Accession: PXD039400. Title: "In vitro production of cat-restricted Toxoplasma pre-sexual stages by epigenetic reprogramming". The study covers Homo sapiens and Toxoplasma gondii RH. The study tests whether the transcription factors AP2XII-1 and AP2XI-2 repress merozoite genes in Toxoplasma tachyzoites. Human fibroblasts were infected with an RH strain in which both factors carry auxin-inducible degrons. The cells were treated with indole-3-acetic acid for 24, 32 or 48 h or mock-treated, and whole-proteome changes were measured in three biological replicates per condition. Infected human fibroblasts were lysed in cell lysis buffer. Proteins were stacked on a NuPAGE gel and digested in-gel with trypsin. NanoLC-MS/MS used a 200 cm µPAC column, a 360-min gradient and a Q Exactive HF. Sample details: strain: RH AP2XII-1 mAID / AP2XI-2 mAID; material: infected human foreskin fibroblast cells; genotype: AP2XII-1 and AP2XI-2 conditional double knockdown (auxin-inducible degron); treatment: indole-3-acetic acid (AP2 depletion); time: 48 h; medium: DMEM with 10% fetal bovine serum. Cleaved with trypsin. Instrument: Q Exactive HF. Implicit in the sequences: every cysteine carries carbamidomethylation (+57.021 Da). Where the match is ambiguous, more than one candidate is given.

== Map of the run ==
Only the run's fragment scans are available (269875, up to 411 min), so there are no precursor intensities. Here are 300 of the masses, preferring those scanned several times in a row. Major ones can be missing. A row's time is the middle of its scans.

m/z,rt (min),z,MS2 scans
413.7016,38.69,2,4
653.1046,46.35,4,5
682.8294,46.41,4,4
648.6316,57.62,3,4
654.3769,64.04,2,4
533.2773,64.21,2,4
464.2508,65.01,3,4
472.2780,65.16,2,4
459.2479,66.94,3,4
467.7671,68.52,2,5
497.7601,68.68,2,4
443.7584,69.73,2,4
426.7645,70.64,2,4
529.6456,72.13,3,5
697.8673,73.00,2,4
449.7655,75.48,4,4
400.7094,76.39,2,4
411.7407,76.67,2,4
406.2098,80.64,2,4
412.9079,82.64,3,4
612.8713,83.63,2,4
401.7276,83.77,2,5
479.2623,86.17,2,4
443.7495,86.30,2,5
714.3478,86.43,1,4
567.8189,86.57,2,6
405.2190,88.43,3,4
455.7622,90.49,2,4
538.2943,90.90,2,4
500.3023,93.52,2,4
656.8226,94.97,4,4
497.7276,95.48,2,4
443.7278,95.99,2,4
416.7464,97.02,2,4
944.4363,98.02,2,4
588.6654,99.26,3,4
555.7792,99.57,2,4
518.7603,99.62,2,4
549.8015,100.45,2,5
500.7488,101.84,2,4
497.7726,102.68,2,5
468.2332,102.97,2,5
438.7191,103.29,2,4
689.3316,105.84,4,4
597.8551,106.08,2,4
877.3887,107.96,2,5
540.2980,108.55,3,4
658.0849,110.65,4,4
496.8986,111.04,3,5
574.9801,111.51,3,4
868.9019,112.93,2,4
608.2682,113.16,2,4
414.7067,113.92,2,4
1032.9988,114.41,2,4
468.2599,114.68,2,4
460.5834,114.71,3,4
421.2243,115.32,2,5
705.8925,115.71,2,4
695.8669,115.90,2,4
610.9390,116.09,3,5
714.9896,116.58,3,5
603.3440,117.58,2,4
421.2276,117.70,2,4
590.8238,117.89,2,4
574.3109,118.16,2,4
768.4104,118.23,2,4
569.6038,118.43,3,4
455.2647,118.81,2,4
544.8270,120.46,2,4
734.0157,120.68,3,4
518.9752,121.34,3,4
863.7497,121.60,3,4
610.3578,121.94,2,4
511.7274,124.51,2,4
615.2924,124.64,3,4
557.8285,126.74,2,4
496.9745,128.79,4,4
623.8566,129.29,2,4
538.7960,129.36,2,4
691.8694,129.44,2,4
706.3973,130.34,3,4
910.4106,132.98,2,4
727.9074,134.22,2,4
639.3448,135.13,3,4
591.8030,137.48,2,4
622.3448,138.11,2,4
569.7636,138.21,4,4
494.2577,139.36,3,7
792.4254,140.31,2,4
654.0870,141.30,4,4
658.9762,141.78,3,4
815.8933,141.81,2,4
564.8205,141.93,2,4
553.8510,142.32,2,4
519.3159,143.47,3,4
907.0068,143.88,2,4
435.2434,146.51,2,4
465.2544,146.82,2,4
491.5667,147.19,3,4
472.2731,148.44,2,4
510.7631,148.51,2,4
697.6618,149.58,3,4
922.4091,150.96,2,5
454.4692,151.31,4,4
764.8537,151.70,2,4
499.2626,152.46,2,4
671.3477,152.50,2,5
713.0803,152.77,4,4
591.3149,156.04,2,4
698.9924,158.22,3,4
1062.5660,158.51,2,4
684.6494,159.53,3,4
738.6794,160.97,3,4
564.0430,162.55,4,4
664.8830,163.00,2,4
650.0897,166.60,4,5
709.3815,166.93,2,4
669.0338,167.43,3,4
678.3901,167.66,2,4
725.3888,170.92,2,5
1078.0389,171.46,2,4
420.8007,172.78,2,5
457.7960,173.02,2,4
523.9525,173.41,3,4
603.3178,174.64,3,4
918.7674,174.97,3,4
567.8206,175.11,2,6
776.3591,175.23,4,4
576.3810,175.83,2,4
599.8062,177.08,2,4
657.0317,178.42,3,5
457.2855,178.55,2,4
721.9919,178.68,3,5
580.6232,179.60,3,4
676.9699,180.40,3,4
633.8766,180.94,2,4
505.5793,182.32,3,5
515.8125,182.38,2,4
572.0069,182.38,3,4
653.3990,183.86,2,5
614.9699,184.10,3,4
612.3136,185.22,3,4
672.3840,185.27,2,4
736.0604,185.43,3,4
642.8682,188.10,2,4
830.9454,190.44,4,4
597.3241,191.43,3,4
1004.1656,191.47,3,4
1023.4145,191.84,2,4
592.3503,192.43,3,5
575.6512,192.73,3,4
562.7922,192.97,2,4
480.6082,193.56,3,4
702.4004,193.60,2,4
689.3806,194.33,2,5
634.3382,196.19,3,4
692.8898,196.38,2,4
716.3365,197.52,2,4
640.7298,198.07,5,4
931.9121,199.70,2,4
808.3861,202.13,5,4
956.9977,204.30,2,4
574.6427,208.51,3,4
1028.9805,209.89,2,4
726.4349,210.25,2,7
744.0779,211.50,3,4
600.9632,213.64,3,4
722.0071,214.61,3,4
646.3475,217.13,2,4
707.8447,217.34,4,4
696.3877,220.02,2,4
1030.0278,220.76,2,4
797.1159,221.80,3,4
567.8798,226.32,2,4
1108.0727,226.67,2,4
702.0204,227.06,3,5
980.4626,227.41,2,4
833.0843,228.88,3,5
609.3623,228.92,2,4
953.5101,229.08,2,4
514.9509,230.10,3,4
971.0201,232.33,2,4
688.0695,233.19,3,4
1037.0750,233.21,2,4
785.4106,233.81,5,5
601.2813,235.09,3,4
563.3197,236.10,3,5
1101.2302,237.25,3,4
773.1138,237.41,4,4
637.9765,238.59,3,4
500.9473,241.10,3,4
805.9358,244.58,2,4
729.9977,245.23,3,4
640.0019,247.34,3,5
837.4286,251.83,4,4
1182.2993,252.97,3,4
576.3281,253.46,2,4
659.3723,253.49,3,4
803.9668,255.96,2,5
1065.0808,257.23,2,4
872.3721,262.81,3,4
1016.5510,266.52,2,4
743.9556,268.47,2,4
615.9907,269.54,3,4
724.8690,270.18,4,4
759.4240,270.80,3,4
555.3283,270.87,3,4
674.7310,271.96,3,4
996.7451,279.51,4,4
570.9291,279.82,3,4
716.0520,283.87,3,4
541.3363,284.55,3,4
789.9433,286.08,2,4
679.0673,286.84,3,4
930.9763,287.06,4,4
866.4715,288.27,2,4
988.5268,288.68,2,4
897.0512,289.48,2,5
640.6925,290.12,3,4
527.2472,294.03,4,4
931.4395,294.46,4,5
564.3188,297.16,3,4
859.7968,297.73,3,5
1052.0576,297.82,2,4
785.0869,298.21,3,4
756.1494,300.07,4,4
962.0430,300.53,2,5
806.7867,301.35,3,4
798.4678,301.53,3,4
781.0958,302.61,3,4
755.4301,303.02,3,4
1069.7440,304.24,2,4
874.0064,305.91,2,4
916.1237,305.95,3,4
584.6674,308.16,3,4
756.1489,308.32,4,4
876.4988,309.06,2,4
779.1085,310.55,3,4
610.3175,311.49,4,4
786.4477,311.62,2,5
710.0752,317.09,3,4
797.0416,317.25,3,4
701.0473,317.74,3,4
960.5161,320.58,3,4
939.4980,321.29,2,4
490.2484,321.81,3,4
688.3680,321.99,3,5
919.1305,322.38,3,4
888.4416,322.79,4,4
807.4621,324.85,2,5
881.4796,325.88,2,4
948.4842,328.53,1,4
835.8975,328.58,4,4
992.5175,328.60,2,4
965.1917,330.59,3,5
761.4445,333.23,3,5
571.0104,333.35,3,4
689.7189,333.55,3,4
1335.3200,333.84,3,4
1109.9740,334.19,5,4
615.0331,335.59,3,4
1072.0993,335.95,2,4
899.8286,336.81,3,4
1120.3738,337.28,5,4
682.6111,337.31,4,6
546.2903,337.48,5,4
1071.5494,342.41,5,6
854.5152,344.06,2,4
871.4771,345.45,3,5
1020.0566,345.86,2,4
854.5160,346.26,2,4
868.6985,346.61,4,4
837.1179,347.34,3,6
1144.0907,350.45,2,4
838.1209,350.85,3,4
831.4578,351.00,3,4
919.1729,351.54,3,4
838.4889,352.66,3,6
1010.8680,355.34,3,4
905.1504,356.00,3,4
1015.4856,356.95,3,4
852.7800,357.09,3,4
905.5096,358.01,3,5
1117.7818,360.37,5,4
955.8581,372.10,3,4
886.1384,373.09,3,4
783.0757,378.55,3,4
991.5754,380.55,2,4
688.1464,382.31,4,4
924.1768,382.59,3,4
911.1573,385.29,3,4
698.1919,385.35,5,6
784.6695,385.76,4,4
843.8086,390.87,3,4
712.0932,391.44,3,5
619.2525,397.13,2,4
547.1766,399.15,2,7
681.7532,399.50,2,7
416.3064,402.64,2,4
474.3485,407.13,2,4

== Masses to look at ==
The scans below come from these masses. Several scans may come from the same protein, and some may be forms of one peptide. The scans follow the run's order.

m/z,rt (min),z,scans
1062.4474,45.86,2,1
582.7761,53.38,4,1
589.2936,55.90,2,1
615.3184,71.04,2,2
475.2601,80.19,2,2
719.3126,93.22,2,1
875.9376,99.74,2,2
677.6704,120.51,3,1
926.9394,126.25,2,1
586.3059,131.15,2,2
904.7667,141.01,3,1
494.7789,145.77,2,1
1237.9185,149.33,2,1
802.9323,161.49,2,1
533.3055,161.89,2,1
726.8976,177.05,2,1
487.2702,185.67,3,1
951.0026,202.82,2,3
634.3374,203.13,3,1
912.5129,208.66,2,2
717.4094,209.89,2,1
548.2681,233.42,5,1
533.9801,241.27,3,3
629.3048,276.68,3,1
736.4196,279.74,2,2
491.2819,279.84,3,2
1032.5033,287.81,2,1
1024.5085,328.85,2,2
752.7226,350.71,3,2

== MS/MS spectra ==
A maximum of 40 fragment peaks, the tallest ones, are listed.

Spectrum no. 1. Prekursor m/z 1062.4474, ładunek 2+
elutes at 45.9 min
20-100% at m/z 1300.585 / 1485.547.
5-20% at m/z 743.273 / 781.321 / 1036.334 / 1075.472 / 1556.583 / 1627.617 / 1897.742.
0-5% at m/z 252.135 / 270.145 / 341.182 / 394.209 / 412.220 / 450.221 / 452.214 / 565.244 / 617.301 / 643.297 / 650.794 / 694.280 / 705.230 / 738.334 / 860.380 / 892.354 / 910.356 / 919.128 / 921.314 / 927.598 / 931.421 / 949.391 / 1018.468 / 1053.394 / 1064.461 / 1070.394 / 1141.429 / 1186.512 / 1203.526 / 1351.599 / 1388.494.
Sequence: VQPTAAAPSCACESEDSESK (confidence 99%)
From: protein disulfide-isomerase (BN1205_035910, A0A0F7UTV2, Toxoplasma gondii)
Marked peaks:
252.135	internal PTA-H2O
270.145	internal PTA
341.182	internal PTAA
412.220	internal PTAAA
450.221	y4
565.244	y5
705.230	internal PSCACE
743.273	y13^2
781.321	y7
892.354	y8-H2O
910.356	y8
1070.394	y9
1141.429	y10
1388.494	y12
1485.547	y13
1556.583	y14
1627.617	y15

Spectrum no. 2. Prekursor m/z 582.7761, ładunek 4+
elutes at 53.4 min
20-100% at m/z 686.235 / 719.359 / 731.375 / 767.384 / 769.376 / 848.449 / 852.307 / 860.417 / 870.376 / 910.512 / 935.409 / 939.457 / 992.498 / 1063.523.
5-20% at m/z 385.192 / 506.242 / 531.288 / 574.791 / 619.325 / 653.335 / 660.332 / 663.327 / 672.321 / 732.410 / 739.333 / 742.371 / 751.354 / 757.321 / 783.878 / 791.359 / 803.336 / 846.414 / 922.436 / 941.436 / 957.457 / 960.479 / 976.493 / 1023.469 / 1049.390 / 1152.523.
Sequence: LDGPVHPATCQCPQPAHEWK (confidence 60%)
From: protein disulfide-isomerase (BN1205_035910, A0A0F7UTV2, Toxoplasma gondii), if the peptide is right
Marked peaks:
619.325	b6
767.384	y6
992.498	y8
1152.523	y9
Looks chimeric with: AAYEAELGDAR [z=2] - y5 531.288, y6 660.332, y8 860.417, y9 1023.469

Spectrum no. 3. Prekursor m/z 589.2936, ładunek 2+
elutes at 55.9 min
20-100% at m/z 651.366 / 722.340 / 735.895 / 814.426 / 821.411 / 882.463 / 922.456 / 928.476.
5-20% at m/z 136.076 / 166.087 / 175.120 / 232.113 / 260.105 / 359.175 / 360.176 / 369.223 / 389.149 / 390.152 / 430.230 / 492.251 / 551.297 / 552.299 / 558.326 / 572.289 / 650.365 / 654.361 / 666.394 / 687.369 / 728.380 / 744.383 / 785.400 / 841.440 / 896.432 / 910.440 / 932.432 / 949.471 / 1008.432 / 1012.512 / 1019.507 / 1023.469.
Sequence: GTPTVTEDMVK (confidence 99%)
From: protein disulfide-isomerase (BN1205_035910, A0A0F7UTV2, Toxoplasma gondii)
Marked peaks:
492.251	y4
722.340	y6
821.411	y7
922.456	y8
1019.507	y9

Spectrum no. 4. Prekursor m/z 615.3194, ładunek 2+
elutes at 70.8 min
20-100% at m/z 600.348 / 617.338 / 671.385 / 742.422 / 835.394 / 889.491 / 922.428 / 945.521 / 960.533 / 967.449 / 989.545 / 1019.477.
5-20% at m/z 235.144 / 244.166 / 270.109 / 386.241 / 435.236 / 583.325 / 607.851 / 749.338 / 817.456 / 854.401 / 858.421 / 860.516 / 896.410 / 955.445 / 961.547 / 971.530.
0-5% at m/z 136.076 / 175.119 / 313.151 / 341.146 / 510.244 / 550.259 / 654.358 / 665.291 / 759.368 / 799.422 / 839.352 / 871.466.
Sequence: DGPAFAAPNTLR (confidence 99%)
From: protein disulfide-isomerase (BN1205_035910, A0A0F7UTV2, Toxoplasma gondii)
Marked peaks:
175.119	y1
270.109	b3
313.151	a4
341.146	b4
583.325	y5-NH3
600.348	y5
654.358	y6-NH3
671.385	y6
742.422	y7
889.491	y8
960.533	y9

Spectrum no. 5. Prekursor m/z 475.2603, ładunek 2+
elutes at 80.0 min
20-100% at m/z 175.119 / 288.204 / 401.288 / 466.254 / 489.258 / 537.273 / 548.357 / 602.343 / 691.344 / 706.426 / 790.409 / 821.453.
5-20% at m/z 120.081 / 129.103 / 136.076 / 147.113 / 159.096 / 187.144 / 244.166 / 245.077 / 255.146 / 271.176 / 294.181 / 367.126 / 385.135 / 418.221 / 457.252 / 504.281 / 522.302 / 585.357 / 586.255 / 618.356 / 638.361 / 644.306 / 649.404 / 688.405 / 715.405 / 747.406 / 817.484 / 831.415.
Sequence: QDGTFLLR (confidence 99%)
From: protein disulfide-isomerase (BN1205_035910, A0A0F7UTV2, Toxoplasma gondii)
Marked peaks:
120.081	F immonium
175.119	y1
271.176	y2-NH3
288.204	y2
385.135	b4-NH3
401.288	y3
466.254	precursor-H2O^2
548.357	y4
644.306	b6-H2O
649.404	y5
706.426	y6
821.453	y7

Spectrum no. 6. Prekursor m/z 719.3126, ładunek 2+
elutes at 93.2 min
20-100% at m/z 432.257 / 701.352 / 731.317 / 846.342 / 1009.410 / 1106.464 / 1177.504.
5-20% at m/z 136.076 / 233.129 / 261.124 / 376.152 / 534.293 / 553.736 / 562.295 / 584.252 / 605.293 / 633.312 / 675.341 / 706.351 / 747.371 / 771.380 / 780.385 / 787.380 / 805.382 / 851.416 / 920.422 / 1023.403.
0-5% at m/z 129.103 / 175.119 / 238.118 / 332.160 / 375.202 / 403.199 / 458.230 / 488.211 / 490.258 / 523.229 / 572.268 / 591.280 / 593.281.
Sequence: YPAPYDFCNYK (confidence 99%)
From: protein disulfide-isomerase (BN1205_035910, A0A0F7UTV2, Toxoplasma gondii)
Marked peaks:
129.103	y1-H2O
136.076	Y immonium
233.129	a2
261.124	b2
332.160	b3
376.152	internal PYD
553.736	y8^2
584.252	y4
731.317	y5
846.342	y6
1009.410	y7
1106.464	y8
1177.504	y9

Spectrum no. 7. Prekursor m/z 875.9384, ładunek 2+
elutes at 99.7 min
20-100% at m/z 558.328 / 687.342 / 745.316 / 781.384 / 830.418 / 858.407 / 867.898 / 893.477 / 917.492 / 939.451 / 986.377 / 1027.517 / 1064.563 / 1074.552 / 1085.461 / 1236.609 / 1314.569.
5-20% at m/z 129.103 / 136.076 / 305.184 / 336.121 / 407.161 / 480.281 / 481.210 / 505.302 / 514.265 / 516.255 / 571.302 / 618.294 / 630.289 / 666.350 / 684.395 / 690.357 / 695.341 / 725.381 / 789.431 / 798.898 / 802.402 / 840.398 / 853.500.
Sequence: YTLHDDIPAGYSLTGK (confidence 99%)
From: protein disulfide-isomerase (BN1205_035910, A0A0F7UTV2, Toxoplasma gondii)
Marked peaks:
129.103	y1-H2O
136.076	Y immonium
305.184	y3
481.210	internal LHDD
505.302	y5
630.289	b5
687.342	y13^2
725.381	y7
745.316	b6
840.398	b7-H2O
858.407	b7
893.477	y9
1236.609	y12

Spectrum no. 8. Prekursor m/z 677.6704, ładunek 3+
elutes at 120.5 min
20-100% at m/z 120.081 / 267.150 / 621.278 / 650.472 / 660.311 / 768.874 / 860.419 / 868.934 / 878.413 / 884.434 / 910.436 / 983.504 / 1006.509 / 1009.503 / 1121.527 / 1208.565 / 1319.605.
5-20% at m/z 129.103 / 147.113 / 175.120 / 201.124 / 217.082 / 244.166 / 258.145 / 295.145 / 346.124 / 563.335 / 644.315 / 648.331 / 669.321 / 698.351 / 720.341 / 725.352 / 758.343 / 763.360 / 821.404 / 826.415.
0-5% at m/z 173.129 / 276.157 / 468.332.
Sequence: FFSLSLQSDKGTVTEDEK (confidence 99%)
From: protein disulfide-isomerase (BN1205_035910, A0A0F7UTV2, Toxoplasma gondii)
Marked peaks:
120.081	F immonium
129.103	y1-H2O
147.113	y1
173.129	internal SL-CO
201.124	internal SL
258.145	y2-H2O
267.150	a2
276.157	y2
295.145	b2
346.124	internal TED
621.278	y5
660.311	y12-NH3^2
720.341	y6
725.352	y13^2
768.874	y14^2
860.419	y16-NH3^2
868.934	y16^2
878.413	y8
1006.509	y9
1121.527	y10
1208.565	y11
1319.605	y12-NH3

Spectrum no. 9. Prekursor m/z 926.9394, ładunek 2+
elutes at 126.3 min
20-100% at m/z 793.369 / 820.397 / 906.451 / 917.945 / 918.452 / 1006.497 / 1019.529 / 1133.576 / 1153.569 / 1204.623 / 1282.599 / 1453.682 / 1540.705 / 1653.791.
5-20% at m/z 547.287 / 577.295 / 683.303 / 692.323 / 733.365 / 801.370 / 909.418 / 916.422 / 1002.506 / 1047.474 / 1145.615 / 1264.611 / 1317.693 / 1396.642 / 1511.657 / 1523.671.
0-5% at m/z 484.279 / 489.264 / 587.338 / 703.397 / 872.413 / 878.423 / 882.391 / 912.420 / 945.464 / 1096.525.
Sequence: QALSGNEFSVSWSTSPR (confidence 90%)
From: protein disulfide-isomerase (BN1205_035910, A0A0F7UTV2, Toxoplasma gondii)
Marked peaks:
547.287	y5
683.303	b7-NH3
733.365	y6
820.397	y7
916.422	b9-H2O
917.945	precursor-H2O^2
918.452	precursor-H2O^2 isotope
1006.497	y9
1153.569	y10
1264.611	y11-H2O
1282.599	y11
1396.642	y12
1453.682	y13
1523.671	y14-NH3
1540.705	y14
1653.791	y15

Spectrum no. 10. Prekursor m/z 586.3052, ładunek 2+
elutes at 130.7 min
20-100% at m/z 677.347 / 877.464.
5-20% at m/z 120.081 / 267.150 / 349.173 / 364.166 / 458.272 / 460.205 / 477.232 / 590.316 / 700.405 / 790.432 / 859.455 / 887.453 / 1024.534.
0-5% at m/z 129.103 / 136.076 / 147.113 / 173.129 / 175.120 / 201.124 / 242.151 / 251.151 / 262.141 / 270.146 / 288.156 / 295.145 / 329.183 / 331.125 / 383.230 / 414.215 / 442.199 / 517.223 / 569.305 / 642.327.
Against scan 8, this peptide measures about 859.39 Da lighter. Recurring here: that scan's b2 and y1. Moved by the same mass: scan 8's y10 to 262.141 (y2 here), y11 to 349.173 (y3 here).
Sequence: FFSLSLQSDK (confidence 99%)
From: protein disulfide-isomerase (BN1205_035910, A0A0F7UTV2, Toxoplasma gondii)
Marked peaks:
120.081	F immonium
129.103	y1-H2O
147.113	y1
173.129	internal SL-CO
201.124	internal SL
242.151	internal LQ
262.141	y2
267.150	a2
270.146	internal SLS-H2O
288.156	internal SLS
295.145	b2
329.183	internal SLQ
331.125	internal QSD
349.173	y3
364.166	b3-H2O
460.205	y4-NH3
477.232	y4
590.316	y5
677.347	y6
790.432	y7
859.455	y8-H2O
877.464	y8
1024.534	y9

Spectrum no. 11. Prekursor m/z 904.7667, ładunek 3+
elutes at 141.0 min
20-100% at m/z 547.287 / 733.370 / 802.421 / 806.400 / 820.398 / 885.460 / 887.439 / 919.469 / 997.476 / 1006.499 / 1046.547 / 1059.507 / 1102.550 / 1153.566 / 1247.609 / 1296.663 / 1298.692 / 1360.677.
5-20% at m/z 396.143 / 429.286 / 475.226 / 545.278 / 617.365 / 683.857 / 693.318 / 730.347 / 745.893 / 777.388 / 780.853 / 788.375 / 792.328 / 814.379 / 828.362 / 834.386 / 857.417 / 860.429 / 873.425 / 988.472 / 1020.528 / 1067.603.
Relative to scan 9, the neutral mass is about 859.41 Da heavier. The peaks in common include that scan's y5, y6, y7, y9 and y10.
Sequence: GTVTEDEKQALSGNEFSVSWSTSPR (confidence 90%)
From: protein disulfide-isomerase (BN1205_035910, A0A0F7UTV2, Toxoplasma gondii)
Marked peaks:
547.287	y5
733.370	y6
820.398	y7
919.469	y8
988.472	b9
1006.499	y9
1059.507	b10
1153.566	y10

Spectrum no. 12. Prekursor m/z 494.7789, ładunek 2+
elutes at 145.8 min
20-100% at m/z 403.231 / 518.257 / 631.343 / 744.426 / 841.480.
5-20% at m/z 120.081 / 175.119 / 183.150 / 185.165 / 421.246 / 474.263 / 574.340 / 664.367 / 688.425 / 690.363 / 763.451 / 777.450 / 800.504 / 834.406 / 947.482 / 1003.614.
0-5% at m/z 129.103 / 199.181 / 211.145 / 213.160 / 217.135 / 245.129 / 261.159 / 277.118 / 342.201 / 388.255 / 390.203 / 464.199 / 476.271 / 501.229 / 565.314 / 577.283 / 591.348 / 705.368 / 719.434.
Sequence: FPIIDLDR (confidence 99%)
From: protein disulfide-isomerase (BN1205_035910, A0A0F7UTV2, Toxoplasma gondii)
Marked peaks:
120.081	F immonium
175.119	y1
183.150	internal PI-CO
211.145	internal PI
217.135	a2
245.129	b2
342.201	internal IID
403.231	y3
421.246	y7^2
501.229	y4-NH3
518.257	y4
631.343	y5
744.426	y6
841.480	y7

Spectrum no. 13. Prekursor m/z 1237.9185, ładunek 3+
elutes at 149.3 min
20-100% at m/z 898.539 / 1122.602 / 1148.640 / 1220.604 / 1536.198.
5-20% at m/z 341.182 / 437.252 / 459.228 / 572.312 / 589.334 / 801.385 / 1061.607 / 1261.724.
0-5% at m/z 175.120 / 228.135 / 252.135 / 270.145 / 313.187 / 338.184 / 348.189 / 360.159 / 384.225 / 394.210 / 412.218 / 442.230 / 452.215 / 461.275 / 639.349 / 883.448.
Sequence: VQPTAAAPSCACESEDSESKEVDISYPLVQLNSK at M+2 (confidence 90%)
From: protein disulfide-isomerase (BN1205_035910, A0A0F7UTV2, Toxoplasma gondii)
Marked peaks:
228.135	b2
252.135	internal PTA-H2O
270.145	internal PTA
341.182	internal PTAA
348.189	y3
412.218	internal PTAAA
461.275	y4
572.312	y5-NH3
589.334	y5
639.349	b7
898.539	y8
1061.607	y9
1148.640	y10
1261.724	y11
1536.198	y27^2

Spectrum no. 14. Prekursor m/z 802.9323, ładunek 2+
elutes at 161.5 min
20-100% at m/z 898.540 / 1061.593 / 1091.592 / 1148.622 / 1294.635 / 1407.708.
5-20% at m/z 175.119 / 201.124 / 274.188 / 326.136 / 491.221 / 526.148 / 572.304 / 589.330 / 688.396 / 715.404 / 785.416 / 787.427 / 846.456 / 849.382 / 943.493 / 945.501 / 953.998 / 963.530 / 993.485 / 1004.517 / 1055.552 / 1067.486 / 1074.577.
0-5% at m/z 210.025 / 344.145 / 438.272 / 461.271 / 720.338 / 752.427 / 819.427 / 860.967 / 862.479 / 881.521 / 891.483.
Sequence: EVDISYPLVQLNSK (confidence 99%)
From: protein disulfide-isomerase (BN1205_035910, A0A0F7UTV2, Toxoplasma gondii)
Marked peaks:
201.124	a2
326.136	b3-H2O
344.145	b3
438.272	internal PLVQ
461.271	y4
572.304	y5-NH3
589.330	y5
688.396	y6
881.521	y8-NH3
898.540	y8
1061.593	y9
1148.622	y10

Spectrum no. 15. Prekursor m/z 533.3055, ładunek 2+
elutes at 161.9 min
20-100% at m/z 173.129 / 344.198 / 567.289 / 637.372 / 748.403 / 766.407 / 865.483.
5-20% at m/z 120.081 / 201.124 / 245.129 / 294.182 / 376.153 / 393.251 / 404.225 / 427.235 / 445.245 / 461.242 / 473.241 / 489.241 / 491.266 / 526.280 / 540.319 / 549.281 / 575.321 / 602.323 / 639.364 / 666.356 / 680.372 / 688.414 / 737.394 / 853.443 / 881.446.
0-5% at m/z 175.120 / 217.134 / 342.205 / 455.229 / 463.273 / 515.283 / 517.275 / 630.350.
Sequence: SIVEPFVFK (confidence 99%)
From: protein disulfide-isomerase (BN1205_035910, A0A0F7UTV2, Toxoplasma gondii)
Marked peaks:
120.081	F immonium
173.129	a2
201.124	b2
217.134	internal PF-CO
245.129	internal PF
294.182	y2
342.205	internal IVE
344.198	internal PFV
393.251	y3
473.241	internal VEPF
491.266	internal PFVF
540.319	y4
637.372	y5
748.403	y6-H2O
865.483	y7
Looks chimeric with: LM[Oxidation]DIIINSLYTQR [z=3] - y1 175.120, b3 376.153, y3 404.225, b4 489.241, y4 567.289, b5 602.323, y5 680.372, y7 881.446

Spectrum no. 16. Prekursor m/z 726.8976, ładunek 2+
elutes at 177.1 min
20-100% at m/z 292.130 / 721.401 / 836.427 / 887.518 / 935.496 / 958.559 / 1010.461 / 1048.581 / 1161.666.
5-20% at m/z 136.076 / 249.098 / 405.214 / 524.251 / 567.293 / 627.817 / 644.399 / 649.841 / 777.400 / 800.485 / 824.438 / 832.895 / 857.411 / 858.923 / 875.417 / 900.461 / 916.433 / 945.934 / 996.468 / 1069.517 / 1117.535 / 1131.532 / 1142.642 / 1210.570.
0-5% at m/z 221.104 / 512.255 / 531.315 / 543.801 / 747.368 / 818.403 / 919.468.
Sequence: YQLLVDGTVAAFR (confidence 90%)
From: protein disulfide-isomerase (BN1205_035910, A0A0F7UTV2, Toxoplasma gondii)
Marked peaks:
136.076	Y immonium
292.130	b2
405.214	b3
721.401	y7
836.427	y8
935.496	y9
1048.581	y10
1161.666	y11

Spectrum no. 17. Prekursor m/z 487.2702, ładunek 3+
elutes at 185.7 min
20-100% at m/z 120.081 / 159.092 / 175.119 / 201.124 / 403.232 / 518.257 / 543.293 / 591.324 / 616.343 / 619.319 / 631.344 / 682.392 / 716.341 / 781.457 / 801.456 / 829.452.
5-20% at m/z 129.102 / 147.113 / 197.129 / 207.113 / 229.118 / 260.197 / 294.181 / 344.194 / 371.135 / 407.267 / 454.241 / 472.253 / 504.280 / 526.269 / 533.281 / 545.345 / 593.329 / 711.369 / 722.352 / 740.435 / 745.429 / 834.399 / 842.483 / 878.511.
Relative to scan 12, the neutral mass is about 471.25 Da heavier. Recurring here: that scan's y1, y3, y4 and y5.
Sequence: DLSRFPIIDLDR (confidence 99%)
From: protein disulfide-isomerase (BN1205_035910, A0A0F7UTV2, Toxoplasma gondii)
Marked peaks:
120.081	F immonium
175.119	y1
201.124	a2
229.118	b2
403.232	y3
454.241	b4-H2O
472.253	b4
518.257	y4
591.324	a5
616.343	y10^2
619.319	b5
631.344	y5
829.452	b7

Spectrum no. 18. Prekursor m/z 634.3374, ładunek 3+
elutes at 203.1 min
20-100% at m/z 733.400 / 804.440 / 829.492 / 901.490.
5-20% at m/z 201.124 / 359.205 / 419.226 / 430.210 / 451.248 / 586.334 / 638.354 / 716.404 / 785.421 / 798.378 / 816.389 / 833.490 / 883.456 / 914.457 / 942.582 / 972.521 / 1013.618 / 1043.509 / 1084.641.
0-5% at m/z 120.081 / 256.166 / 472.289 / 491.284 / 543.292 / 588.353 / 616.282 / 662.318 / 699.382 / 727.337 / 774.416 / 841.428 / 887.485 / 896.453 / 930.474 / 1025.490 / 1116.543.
Sequence: ISFGAEGPGLAPAFNIPSR (confidence 50%) / LSFGAEGPGLAPAFNIPSR (confidence 50%)
From: protein disulfide-isomerase (BN1205_035910, A0A0F7UTV2, Toxoplasma gondii)
Marked peaks (top candidate):
120.081	F immonium
201.124	b2
359.205	y3
430.210	internal PAFN
451.248	y8^2
472.289	y4
543.292	internal PAFNI
586.334	y5
662.318	b7
733.400	y6
798.378	b9-H2O
804.440	y7
816.389	b9
901.490	y8
972.521	y9

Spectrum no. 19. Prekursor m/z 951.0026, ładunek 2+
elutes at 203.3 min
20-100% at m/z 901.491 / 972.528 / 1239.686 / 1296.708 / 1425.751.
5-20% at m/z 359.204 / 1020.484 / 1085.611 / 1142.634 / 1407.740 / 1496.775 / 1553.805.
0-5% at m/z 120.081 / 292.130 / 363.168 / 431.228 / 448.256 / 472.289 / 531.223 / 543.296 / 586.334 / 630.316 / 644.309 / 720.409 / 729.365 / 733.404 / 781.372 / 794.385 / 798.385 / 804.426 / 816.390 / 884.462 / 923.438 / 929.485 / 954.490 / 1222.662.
Sequence: ISFGAEGPGLAPAFNIPSR (confidence 50%) / LSFGAEGPGLAPAFNIPSR (confidence 50%)
From: protein disulfide-isomerase (BN1205_035910, A0A0F7UTV2, Toxoplasma gondii)
Marked peaks (top candidate):
120.081	F immonium
292.130	internal SFG
359.204	y3
363.168	internal SFGA
472.289	y4
543.296	internal PAFNI
586.334	y5
644.309	b7-H2O
733.404	y6
798.385	b9-H2O
816.390	b9
884.462	y8-NH3
901.491	y8
972.528	y9
1085.611	y10
1142.634	y11
1222.662	y12-NH3
1239.686	y12
1296.708	y13
1407.740	y14-H2O
1425.751	y14
1496.775	y15
1553.805	y16

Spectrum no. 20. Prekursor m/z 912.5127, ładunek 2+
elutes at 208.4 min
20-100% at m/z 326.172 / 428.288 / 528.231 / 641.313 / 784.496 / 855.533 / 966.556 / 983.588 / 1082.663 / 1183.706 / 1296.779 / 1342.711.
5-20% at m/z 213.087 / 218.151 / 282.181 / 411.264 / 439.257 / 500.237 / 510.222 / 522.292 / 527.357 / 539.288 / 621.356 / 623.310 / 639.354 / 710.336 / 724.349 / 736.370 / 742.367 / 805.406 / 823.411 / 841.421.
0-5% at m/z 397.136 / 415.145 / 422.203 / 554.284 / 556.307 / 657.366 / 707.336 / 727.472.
Sequence: SDPDLLTVQAGSLVPLAK (confidence 99%)
From: protein disulfide-isomerase (BN1205_035910, A0A0F7UTV2, Toxoplasma gondii)
Marked peaks:
213.087	internal DP
218.151	y2
282.181	internal PLA
326.172	internal PDL
397.136	b4-H2O
411.264	y4-NH3
415.145	b4
428.288	y4
439.257	internal PDLL
500.237	a5
510.222	b5-H2O
527.357	y5
528.231	b5
623.310	b6-H2O
641.313	b6
724.349	b7-H2O
727.472	y7
742.367	b7
784.496	y8
823.411	b8-H2O
855.533	y9
966.556	y10-NH3
983.588	y10
1082.663	y11
1183.706	y12
1296.779	y13

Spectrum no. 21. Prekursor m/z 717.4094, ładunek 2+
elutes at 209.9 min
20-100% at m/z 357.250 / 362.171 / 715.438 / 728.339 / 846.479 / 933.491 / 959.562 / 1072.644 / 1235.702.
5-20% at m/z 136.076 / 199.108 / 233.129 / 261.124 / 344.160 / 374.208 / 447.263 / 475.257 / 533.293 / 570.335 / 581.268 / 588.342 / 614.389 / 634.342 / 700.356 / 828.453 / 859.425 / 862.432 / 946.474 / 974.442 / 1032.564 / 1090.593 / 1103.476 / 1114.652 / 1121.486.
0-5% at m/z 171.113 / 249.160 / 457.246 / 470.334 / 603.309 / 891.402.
Sequence: TPYLLMTGSLPLK (confidence 99%)
From: protein disulfide-isomerase (BN1205_035910, A0A0F7UTV2, Toxoplasma gondii)
Marked peaks:
136.076	Y immonium
171.113	a2
199.108	b2
233.129	internal PY-CO
261.124	internal PY
344.160	b3-H2O
357.250	y3
362.171	b3
374.208	internal PYL
447.263	a4
457.246	b4-H2O
470.334	y4
475.257	b4
570.335	b5-H2O
588.342	b5
614.389	y6
715.438	y7
846.479	y8
946.474	b9-H2O
959.562	y9
1072.644	y10
1235.702	y11
Looks chimeric with: HTDVQFYTEVGEITTDLGK [z=3] - y5 533.293, b5 581.268, y6 634.342, b6 728.339, b7 891.402, y9 933.491, y10 1032.564, b9 1121.486

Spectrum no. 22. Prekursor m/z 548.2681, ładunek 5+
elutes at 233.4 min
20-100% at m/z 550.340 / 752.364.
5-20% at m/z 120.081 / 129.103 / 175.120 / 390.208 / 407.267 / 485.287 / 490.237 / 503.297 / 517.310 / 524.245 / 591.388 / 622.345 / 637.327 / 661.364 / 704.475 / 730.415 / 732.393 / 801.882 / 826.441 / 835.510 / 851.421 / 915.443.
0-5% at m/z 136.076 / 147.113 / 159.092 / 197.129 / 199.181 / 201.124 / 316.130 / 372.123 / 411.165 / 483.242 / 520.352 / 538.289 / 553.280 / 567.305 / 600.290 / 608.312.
Sequence: AHSDLLDVAITSWENDTHAEQEKK (confidence 90%)
From: protein disulfide-isomerase (BN1205_035910, A0A0F7UTV2, Toxoplasma gondii)
Marked peaks:
129.103	y1-H2O
147.113	y1
159.092	W immonium
411.165	b4
524.245	b5
600.290	y10^2
637.327	b6
661.364	y5
732.393	y6
752.364	b7
851.421	b8

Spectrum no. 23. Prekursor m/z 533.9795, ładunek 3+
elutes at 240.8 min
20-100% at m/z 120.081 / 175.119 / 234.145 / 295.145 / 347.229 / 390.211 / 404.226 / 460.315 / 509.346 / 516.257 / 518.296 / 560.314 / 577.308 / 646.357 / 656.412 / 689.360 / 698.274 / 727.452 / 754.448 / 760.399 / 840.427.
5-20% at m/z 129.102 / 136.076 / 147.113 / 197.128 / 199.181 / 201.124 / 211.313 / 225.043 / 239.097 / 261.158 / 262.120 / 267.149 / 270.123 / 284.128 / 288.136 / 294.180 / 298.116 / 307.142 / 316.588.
Sequence: KAPVLFALAEGLTNR (confidence 99%)
From: protein disulfide-isomerase (BN1205_035910, A0A0F7UTV2, Toxoplasma gondii)
Marked peaks:
120.081	F immonium
175.119	y1
197.128	internal PV
261.158	internal LF
390.211	y3
509.346	b5
560.314	y5
656.412	b6
689.360	y6
727.452	b7
760.399	y7

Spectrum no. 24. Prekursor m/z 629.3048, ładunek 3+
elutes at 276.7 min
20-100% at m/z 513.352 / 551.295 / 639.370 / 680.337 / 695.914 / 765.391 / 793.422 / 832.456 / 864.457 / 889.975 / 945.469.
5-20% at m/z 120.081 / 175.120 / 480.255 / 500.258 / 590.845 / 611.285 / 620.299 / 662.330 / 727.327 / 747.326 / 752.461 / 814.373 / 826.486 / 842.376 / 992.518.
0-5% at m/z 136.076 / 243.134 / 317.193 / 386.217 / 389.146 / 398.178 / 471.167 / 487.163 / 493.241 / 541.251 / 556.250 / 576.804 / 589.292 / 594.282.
Sequence: IFCYYFQALEAYAAR (confidence 99%)
From: protein disulfide-isomerase (BN1205_035910, A0A0F7UTV2, Toxoplasma gondii)
Marked peaks:
120.081	F immonium
136.076	Y immonium
175.120	y1
317.193	y3
471.167	internal FCY
480.255	y4
487.163	internal CYY
551.295	y5
662.330	y6-H2O
680.337	y6
793.422	y7
864.457	y8
992.518	y9

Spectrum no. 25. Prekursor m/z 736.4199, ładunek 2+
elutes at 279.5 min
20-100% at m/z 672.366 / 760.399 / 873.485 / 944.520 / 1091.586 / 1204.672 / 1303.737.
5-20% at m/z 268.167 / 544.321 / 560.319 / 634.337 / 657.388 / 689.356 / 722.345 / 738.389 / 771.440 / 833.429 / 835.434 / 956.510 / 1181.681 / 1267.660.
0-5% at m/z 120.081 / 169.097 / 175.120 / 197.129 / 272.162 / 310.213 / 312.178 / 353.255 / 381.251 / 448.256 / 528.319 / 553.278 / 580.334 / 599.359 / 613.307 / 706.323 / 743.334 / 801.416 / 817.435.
Compared with scan 23, the neutral mass is about 128.09 Da lighter. The peaks in common include scan 23's y1, y5, y6 and y7. Moved by the same mass: scan 23's b5 to 381.251 (b4 here), b6 to 528.319 (b5 here), b7 to 599.359 (b6 here).
Sequence: APVLFALAEGLTNR (confidence 99%)
From: protein disulfide-isomerase (BN1205_035910, A0A0F7UTV2, Toxoplasma gondii)
Marked peaks:
120.081	F immonium
169.097	b2
175.120	y1
197.129	internal PV
268.167	b3
272.162	internal GLT
310.213	internal PVL
353.255	a4
381.251	b4
528.319	b5
560.319	y5
599.359	b6
689.356	y6
760.399	y7
873.485	y8
944.520	y9
1091.586	y10
1204.672	y11
1303.737	y12

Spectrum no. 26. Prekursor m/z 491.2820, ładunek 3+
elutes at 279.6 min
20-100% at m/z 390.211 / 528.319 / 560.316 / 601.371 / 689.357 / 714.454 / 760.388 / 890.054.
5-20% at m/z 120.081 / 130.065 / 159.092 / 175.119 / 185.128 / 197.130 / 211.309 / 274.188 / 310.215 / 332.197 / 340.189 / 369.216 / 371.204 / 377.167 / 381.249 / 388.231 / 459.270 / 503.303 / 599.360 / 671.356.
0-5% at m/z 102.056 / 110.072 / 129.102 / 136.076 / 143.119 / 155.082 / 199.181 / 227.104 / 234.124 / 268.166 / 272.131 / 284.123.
Same neutral mass as scan 25, at another charge and at about the same time. Shared peaks include scan 25's b3, b4, b5, b6, y1, y5, y6 and y7.
Sequence: APVLFALAEGLTNR (confidence 99%)
From: protein disulfide-isomerase (BN1205_035910, A0A0F7UTV2, Toxoplasma gondii)
Marked peaks:
102.056	E immonium
120.081	F immonium
175.119	y1
185.128	internal AL
197.130	internal PV
268.166	b3
272.131	y2-NH3
310.215	internal PVL
332.197	internal LFA
381.249	b4
390.211	y3
528.319	b5
560.316	y5
599.360	b6
671.356	y6-H2O
689.357	y6
760.388	y7

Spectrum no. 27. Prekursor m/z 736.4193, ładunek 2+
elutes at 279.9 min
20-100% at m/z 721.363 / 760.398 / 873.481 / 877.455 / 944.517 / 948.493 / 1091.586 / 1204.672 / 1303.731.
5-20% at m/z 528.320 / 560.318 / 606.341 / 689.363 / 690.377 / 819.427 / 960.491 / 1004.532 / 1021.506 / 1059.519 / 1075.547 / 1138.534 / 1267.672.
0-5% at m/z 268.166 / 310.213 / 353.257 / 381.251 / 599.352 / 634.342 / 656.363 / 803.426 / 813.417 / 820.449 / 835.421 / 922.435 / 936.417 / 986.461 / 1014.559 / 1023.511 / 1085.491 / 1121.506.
Same neutral mass as scan 26, in a different charge state and at about the same time. Recurring here: scan 26's b3, b4, b5, b6, y5, y6 and y7.
Sequence: APVLFALAEGLTNR (confidence 99%)
From: protein disulfide-isomerase (BN1205_035910, A0A0F7UTV2, Toxoplasma gondii)
Marked peaks:
268.166	b3
310.213	internal PVL
353.257	a4
381.251	b4
528.320	b5
560.318	y5
599.352	b6
689.363	y6
760.398	y7
873.481	y8
944.517	y9
1091.586	y10
1204.672	y11
1303.731	y12

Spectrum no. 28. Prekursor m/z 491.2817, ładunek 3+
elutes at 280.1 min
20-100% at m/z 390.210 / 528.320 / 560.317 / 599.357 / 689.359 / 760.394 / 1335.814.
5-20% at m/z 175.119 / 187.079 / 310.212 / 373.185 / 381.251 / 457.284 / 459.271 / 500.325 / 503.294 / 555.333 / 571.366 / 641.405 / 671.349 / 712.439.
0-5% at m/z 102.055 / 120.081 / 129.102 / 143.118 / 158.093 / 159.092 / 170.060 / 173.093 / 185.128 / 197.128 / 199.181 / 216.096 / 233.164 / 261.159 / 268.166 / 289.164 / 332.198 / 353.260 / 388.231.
Same neutral mass as scan 27, in a different charge state and at about the same time. Shared peaks include scan 27's b3, b4, b5, b6, y5, y6 and y7.
Sequence: APVLFALAEGLTNR (confidence 99%)
From: protein disulfide-isomerase (BN1205_035910, A0A0F7UTV2, Toxoplasma gondii)
Marked peaks:
102.055	E immonium
120.081	F immonium
158.093	y1-NH3
175.119	y1
185.128	internal AL
197.128	internal PV
216.096	internal TN
233.164	internal LF-CO
261.159	internal LF
268.166	b3
289.164	y2
310.212	internal PVL
332.198	internal LFA
373.185	y3-NH3
381.251	b4
390.210	y3
457.284	internal PVLF
500.325	a5
503.294	y4
528.320	b5
560.317	y5
571.366	a6
599.357	b6
641.405	internal PVLFAL
671.349	y6-H2O
689.359	y6
712.439	b7
760.394	y7

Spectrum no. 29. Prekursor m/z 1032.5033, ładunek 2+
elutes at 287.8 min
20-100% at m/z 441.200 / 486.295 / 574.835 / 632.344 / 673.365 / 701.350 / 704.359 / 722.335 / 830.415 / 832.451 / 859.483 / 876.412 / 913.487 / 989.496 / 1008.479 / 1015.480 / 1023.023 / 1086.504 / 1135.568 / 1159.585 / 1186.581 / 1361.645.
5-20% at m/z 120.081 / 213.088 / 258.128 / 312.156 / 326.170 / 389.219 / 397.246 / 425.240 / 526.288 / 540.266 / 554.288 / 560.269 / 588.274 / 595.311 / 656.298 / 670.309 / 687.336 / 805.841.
Sequence: LPDVEFLM[Oxidation]NLGDW[Dioxidation]PLEK (confidence 90%)
From: protein disulfide-isomerase (BN1205_035910, A0A0F7UTV2, Toxoplasma gondii)
Marked peaks:
120.081	F immonium
312.156	internal PDV
326.170	b3
397.246	a4
425.240	b4
441.200	internal PDVE
486.295	y4
526.288	a5
554.288	b5
687.336	y5-NH3
701.350	b6
704.359	y5
876.412	y7
989.496	y8
1086.504	y9-NH3
1186.581	y10-CH4SO

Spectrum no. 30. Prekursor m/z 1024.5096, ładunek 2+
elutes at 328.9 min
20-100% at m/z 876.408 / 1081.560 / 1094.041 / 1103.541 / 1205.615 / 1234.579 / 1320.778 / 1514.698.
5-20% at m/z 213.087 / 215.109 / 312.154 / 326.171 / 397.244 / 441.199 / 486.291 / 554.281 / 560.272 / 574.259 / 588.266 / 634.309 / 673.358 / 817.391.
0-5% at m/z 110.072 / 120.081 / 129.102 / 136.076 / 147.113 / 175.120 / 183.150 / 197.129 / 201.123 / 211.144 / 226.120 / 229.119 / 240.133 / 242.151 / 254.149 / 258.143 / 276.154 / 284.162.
Relative to scan 29, the neutral mass is about 15.99 Da lighter. Recurring here: that scan's b3, b5, y4 and y7.
Sequence: LPDVEFLMNLGDW[Dioxidation]PLEK (confidence 85%)
From: protein disulfide-isomerase (BN1205_035910, A0A0F7UTV2, Toxoplasma gondii)
Marked peaks:
120.081	F immonium
129.102	y1-H2O
147.113	y1
183.150	a2
211.144	b2
258.143	y2-H2O
276.154	y2
312.154	internal PDV
326.171	b3
441.199	internal PDVE
486.291	y4
554.281	b5
588.266	internal PDVEF
876.408	y7
1103.541	y9
1234.579	y10

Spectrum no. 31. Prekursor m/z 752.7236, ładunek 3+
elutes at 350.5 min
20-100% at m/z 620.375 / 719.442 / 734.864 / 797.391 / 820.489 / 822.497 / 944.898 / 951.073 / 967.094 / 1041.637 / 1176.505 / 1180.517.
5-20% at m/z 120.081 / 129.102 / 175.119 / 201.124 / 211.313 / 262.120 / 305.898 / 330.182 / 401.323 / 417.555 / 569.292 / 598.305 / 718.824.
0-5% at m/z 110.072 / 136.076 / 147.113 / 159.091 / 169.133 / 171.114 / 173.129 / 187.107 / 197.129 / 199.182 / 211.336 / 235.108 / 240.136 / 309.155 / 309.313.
Sequence: ETEKVEVMDDFLTVFNIVK (confidence 90%)
From: protein disulfide-isomerase (BN1205_035910, A0A0F7UTV2, Toxoplasma gondii)
Marked peaks:
120.081	F immonium
129.102	y1-H2O
147.113	y1
173.129	internal TV-CO
201.124	internal TV
262.120	internal FN
569.292	b5-H2O
620.375	y5
719.442	y6
820.489	y7
1176.505	b10

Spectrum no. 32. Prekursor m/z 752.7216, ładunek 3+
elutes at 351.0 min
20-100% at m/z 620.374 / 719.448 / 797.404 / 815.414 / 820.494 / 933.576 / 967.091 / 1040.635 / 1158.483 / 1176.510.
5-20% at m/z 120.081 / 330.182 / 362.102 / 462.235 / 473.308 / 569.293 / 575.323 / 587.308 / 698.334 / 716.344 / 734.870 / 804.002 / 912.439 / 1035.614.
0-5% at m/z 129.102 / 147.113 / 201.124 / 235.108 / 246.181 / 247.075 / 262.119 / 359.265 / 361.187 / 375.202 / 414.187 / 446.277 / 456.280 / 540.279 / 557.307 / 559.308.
The same precursor as scan 31. Shared peaks include that scan's b10, y1, y5, y6 and y7.
Sequence: ETEKVEVMDDFLTVFNIVK (confidence 99%)
From: protein disulfide-isomerase (BN1205_035910, A0A0F7UTV2, Toxoplasma gondii)
Marked peaks:
120.081	F immonium
129.102	y1-H2O
147.113	y1
201.124	internal TV
246.181	y2
247.075	internal MD
262.119	internal FN
359.265	y3
361.187	internal VFN
362.102	internal MDD
375.202	internal FNI
456.280	y4-NH3
462.235	internal TVFN
473.308	y4
559.308	a5
569.293	b5-H2O
587.308	b5
620.374	y5
698.334	b6-H2O
716.344	b6
719.448	y6
797.404	b7-H2O
815.414	b7
820.494	y7
933.576	y8
1176.510	b10

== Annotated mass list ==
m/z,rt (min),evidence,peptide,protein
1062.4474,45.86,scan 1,VQPTAAAPSCACESEDSESK,protein disulfide-isomerase (A0A0F7UTV2)
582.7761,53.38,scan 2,LDGPVHPATCQCPQPAHEWK (uncertain),"protein disulfide-isomerase (A0A0F7UTV2), if the peptide is right"
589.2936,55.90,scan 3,GTPTVTEDMVK,protein disulfide-isomerase (A0A0F7UTV2)
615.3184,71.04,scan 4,DGPAFAAPNTLR,protein disulfide-isomerase (A0A0F7UTV2)
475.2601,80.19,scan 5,QDGTFLLR,protein disulfide-isomerase (A0A0F7UTV2)
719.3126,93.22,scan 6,YPAPYDFCNYK,protein disulfide-isomerase (A0A0F7UTV2)
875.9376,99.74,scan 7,YTLHDDIPAGYSLTGK,protein disulfide-isomerase (A0A0F7UTV2)
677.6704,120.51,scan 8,FFSLSLQSDKGTVTEDEK,protein disulfide-isomerase (A0A0F7UTV2)
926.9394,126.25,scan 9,QALSGNEFSVSWSTSPR,protein disulfide-isomerase (A0A0F7UTV2)
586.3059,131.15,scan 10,FFSLSLQSDK,protein disulfide-isomerase (A0A0F7UTV2)
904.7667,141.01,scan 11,GTVTEDEKQALSGNEFSVSWSTSPR,protein disulfide-isomerase (A0A0F7UTV2)
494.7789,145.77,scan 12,FPIIDLDR,protein disulfide-isomerase (A0A0F7UTV2)
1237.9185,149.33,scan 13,VQPTAAAPSCACESEDSESKEVDISYPLVQLNSK at M+2,protein disulfide-isomerase (A0A0F7UTV2)
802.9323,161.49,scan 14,EVDISYPLVQLNSK,protein disulfide-isomerase (A0A0F7UTV2)
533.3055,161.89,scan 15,SIVEPFVFK,protein disulfide-isomerase (A0A0F7UTV2)
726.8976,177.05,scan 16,YQLLVDGTVAAFR,protein disulfide-isomerase (A0A0F7UTV2)
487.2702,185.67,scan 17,DLSRFPIIDLDR,protein disulfide-isomerase (A0A0F7UTV2)
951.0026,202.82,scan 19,ISFGAEGPGLAPAFNIPSR (I or L uncertain),protein disulfide-isomerase (A0A0F7UTV2)
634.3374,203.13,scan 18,ISFGAEGPGLAPAFNIPSR (I or L uncertain),protein disulfide-isomerase (A0A0F7UTV2)
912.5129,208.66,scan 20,SDPDLLTVQAGSLVPLAK,protein disulfide-isomerase (A0A0F7UTV2)
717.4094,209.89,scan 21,TPYLLMTGSLPLK,protein disulfide-isomerase (A0A0F7UTV2)
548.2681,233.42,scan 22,AHSDLLDVAITSWENDTHAEQEKK,protein disulfide-isomerase (A0A0F7UTV2)
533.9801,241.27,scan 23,KAPVLFALAEGLTNR,protein disulfide-isomerase (A0A0F7UTV2)
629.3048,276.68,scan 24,IFCYYFQALEAYAAR,protein disulfide-isomerase (A0A0F7UTV2)
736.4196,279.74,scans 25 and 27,APVLFALAEGLTNR,protein disulfide-isomerase (A0A0F7UTV2)
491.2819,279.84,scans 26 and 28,APVLFALAEGLTNR,protein disulfide-isomerase (A0A0F7UTV2)
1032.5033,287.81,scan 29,LPDVEFLM[Oxidation]NLGDW[Dioxidation]PLEK,protein disulfide-isomerase (A0A0F7UTV2)
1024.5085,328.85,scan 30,LPDVEFLMNLGDW[Dioxidation]PLEK,protein disulfide-isomerase (A0A0F7UTV2)
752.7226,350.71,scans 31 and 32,ETEKVEVMDDFLTVFNIVK,protein disulfide-isomerase (A0A0F7UTV2)

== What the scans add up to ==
- Scans 1, 3, 4, 5, 6, 7, 8, 9, 10, 11, 12, 13, 14, 15, 16, 17, 18, 19, 20, 21, 22, 23, 24, 25, 26, 27, 28, 29, 30, 31 and 32: 25 peptides of protein disulfide-isomerase (BN1205_035910, A0A0F7UTV2, Toxoplasma gondii). These scans cover residues 73-126, 141-164, 175-183, 219-230, 234-245, 285-301, 340-357, 382-405, 424-449, 512-526, 529-573, 616-641 and 654-672 of its 1378 residues. Scan 2 may belong here too.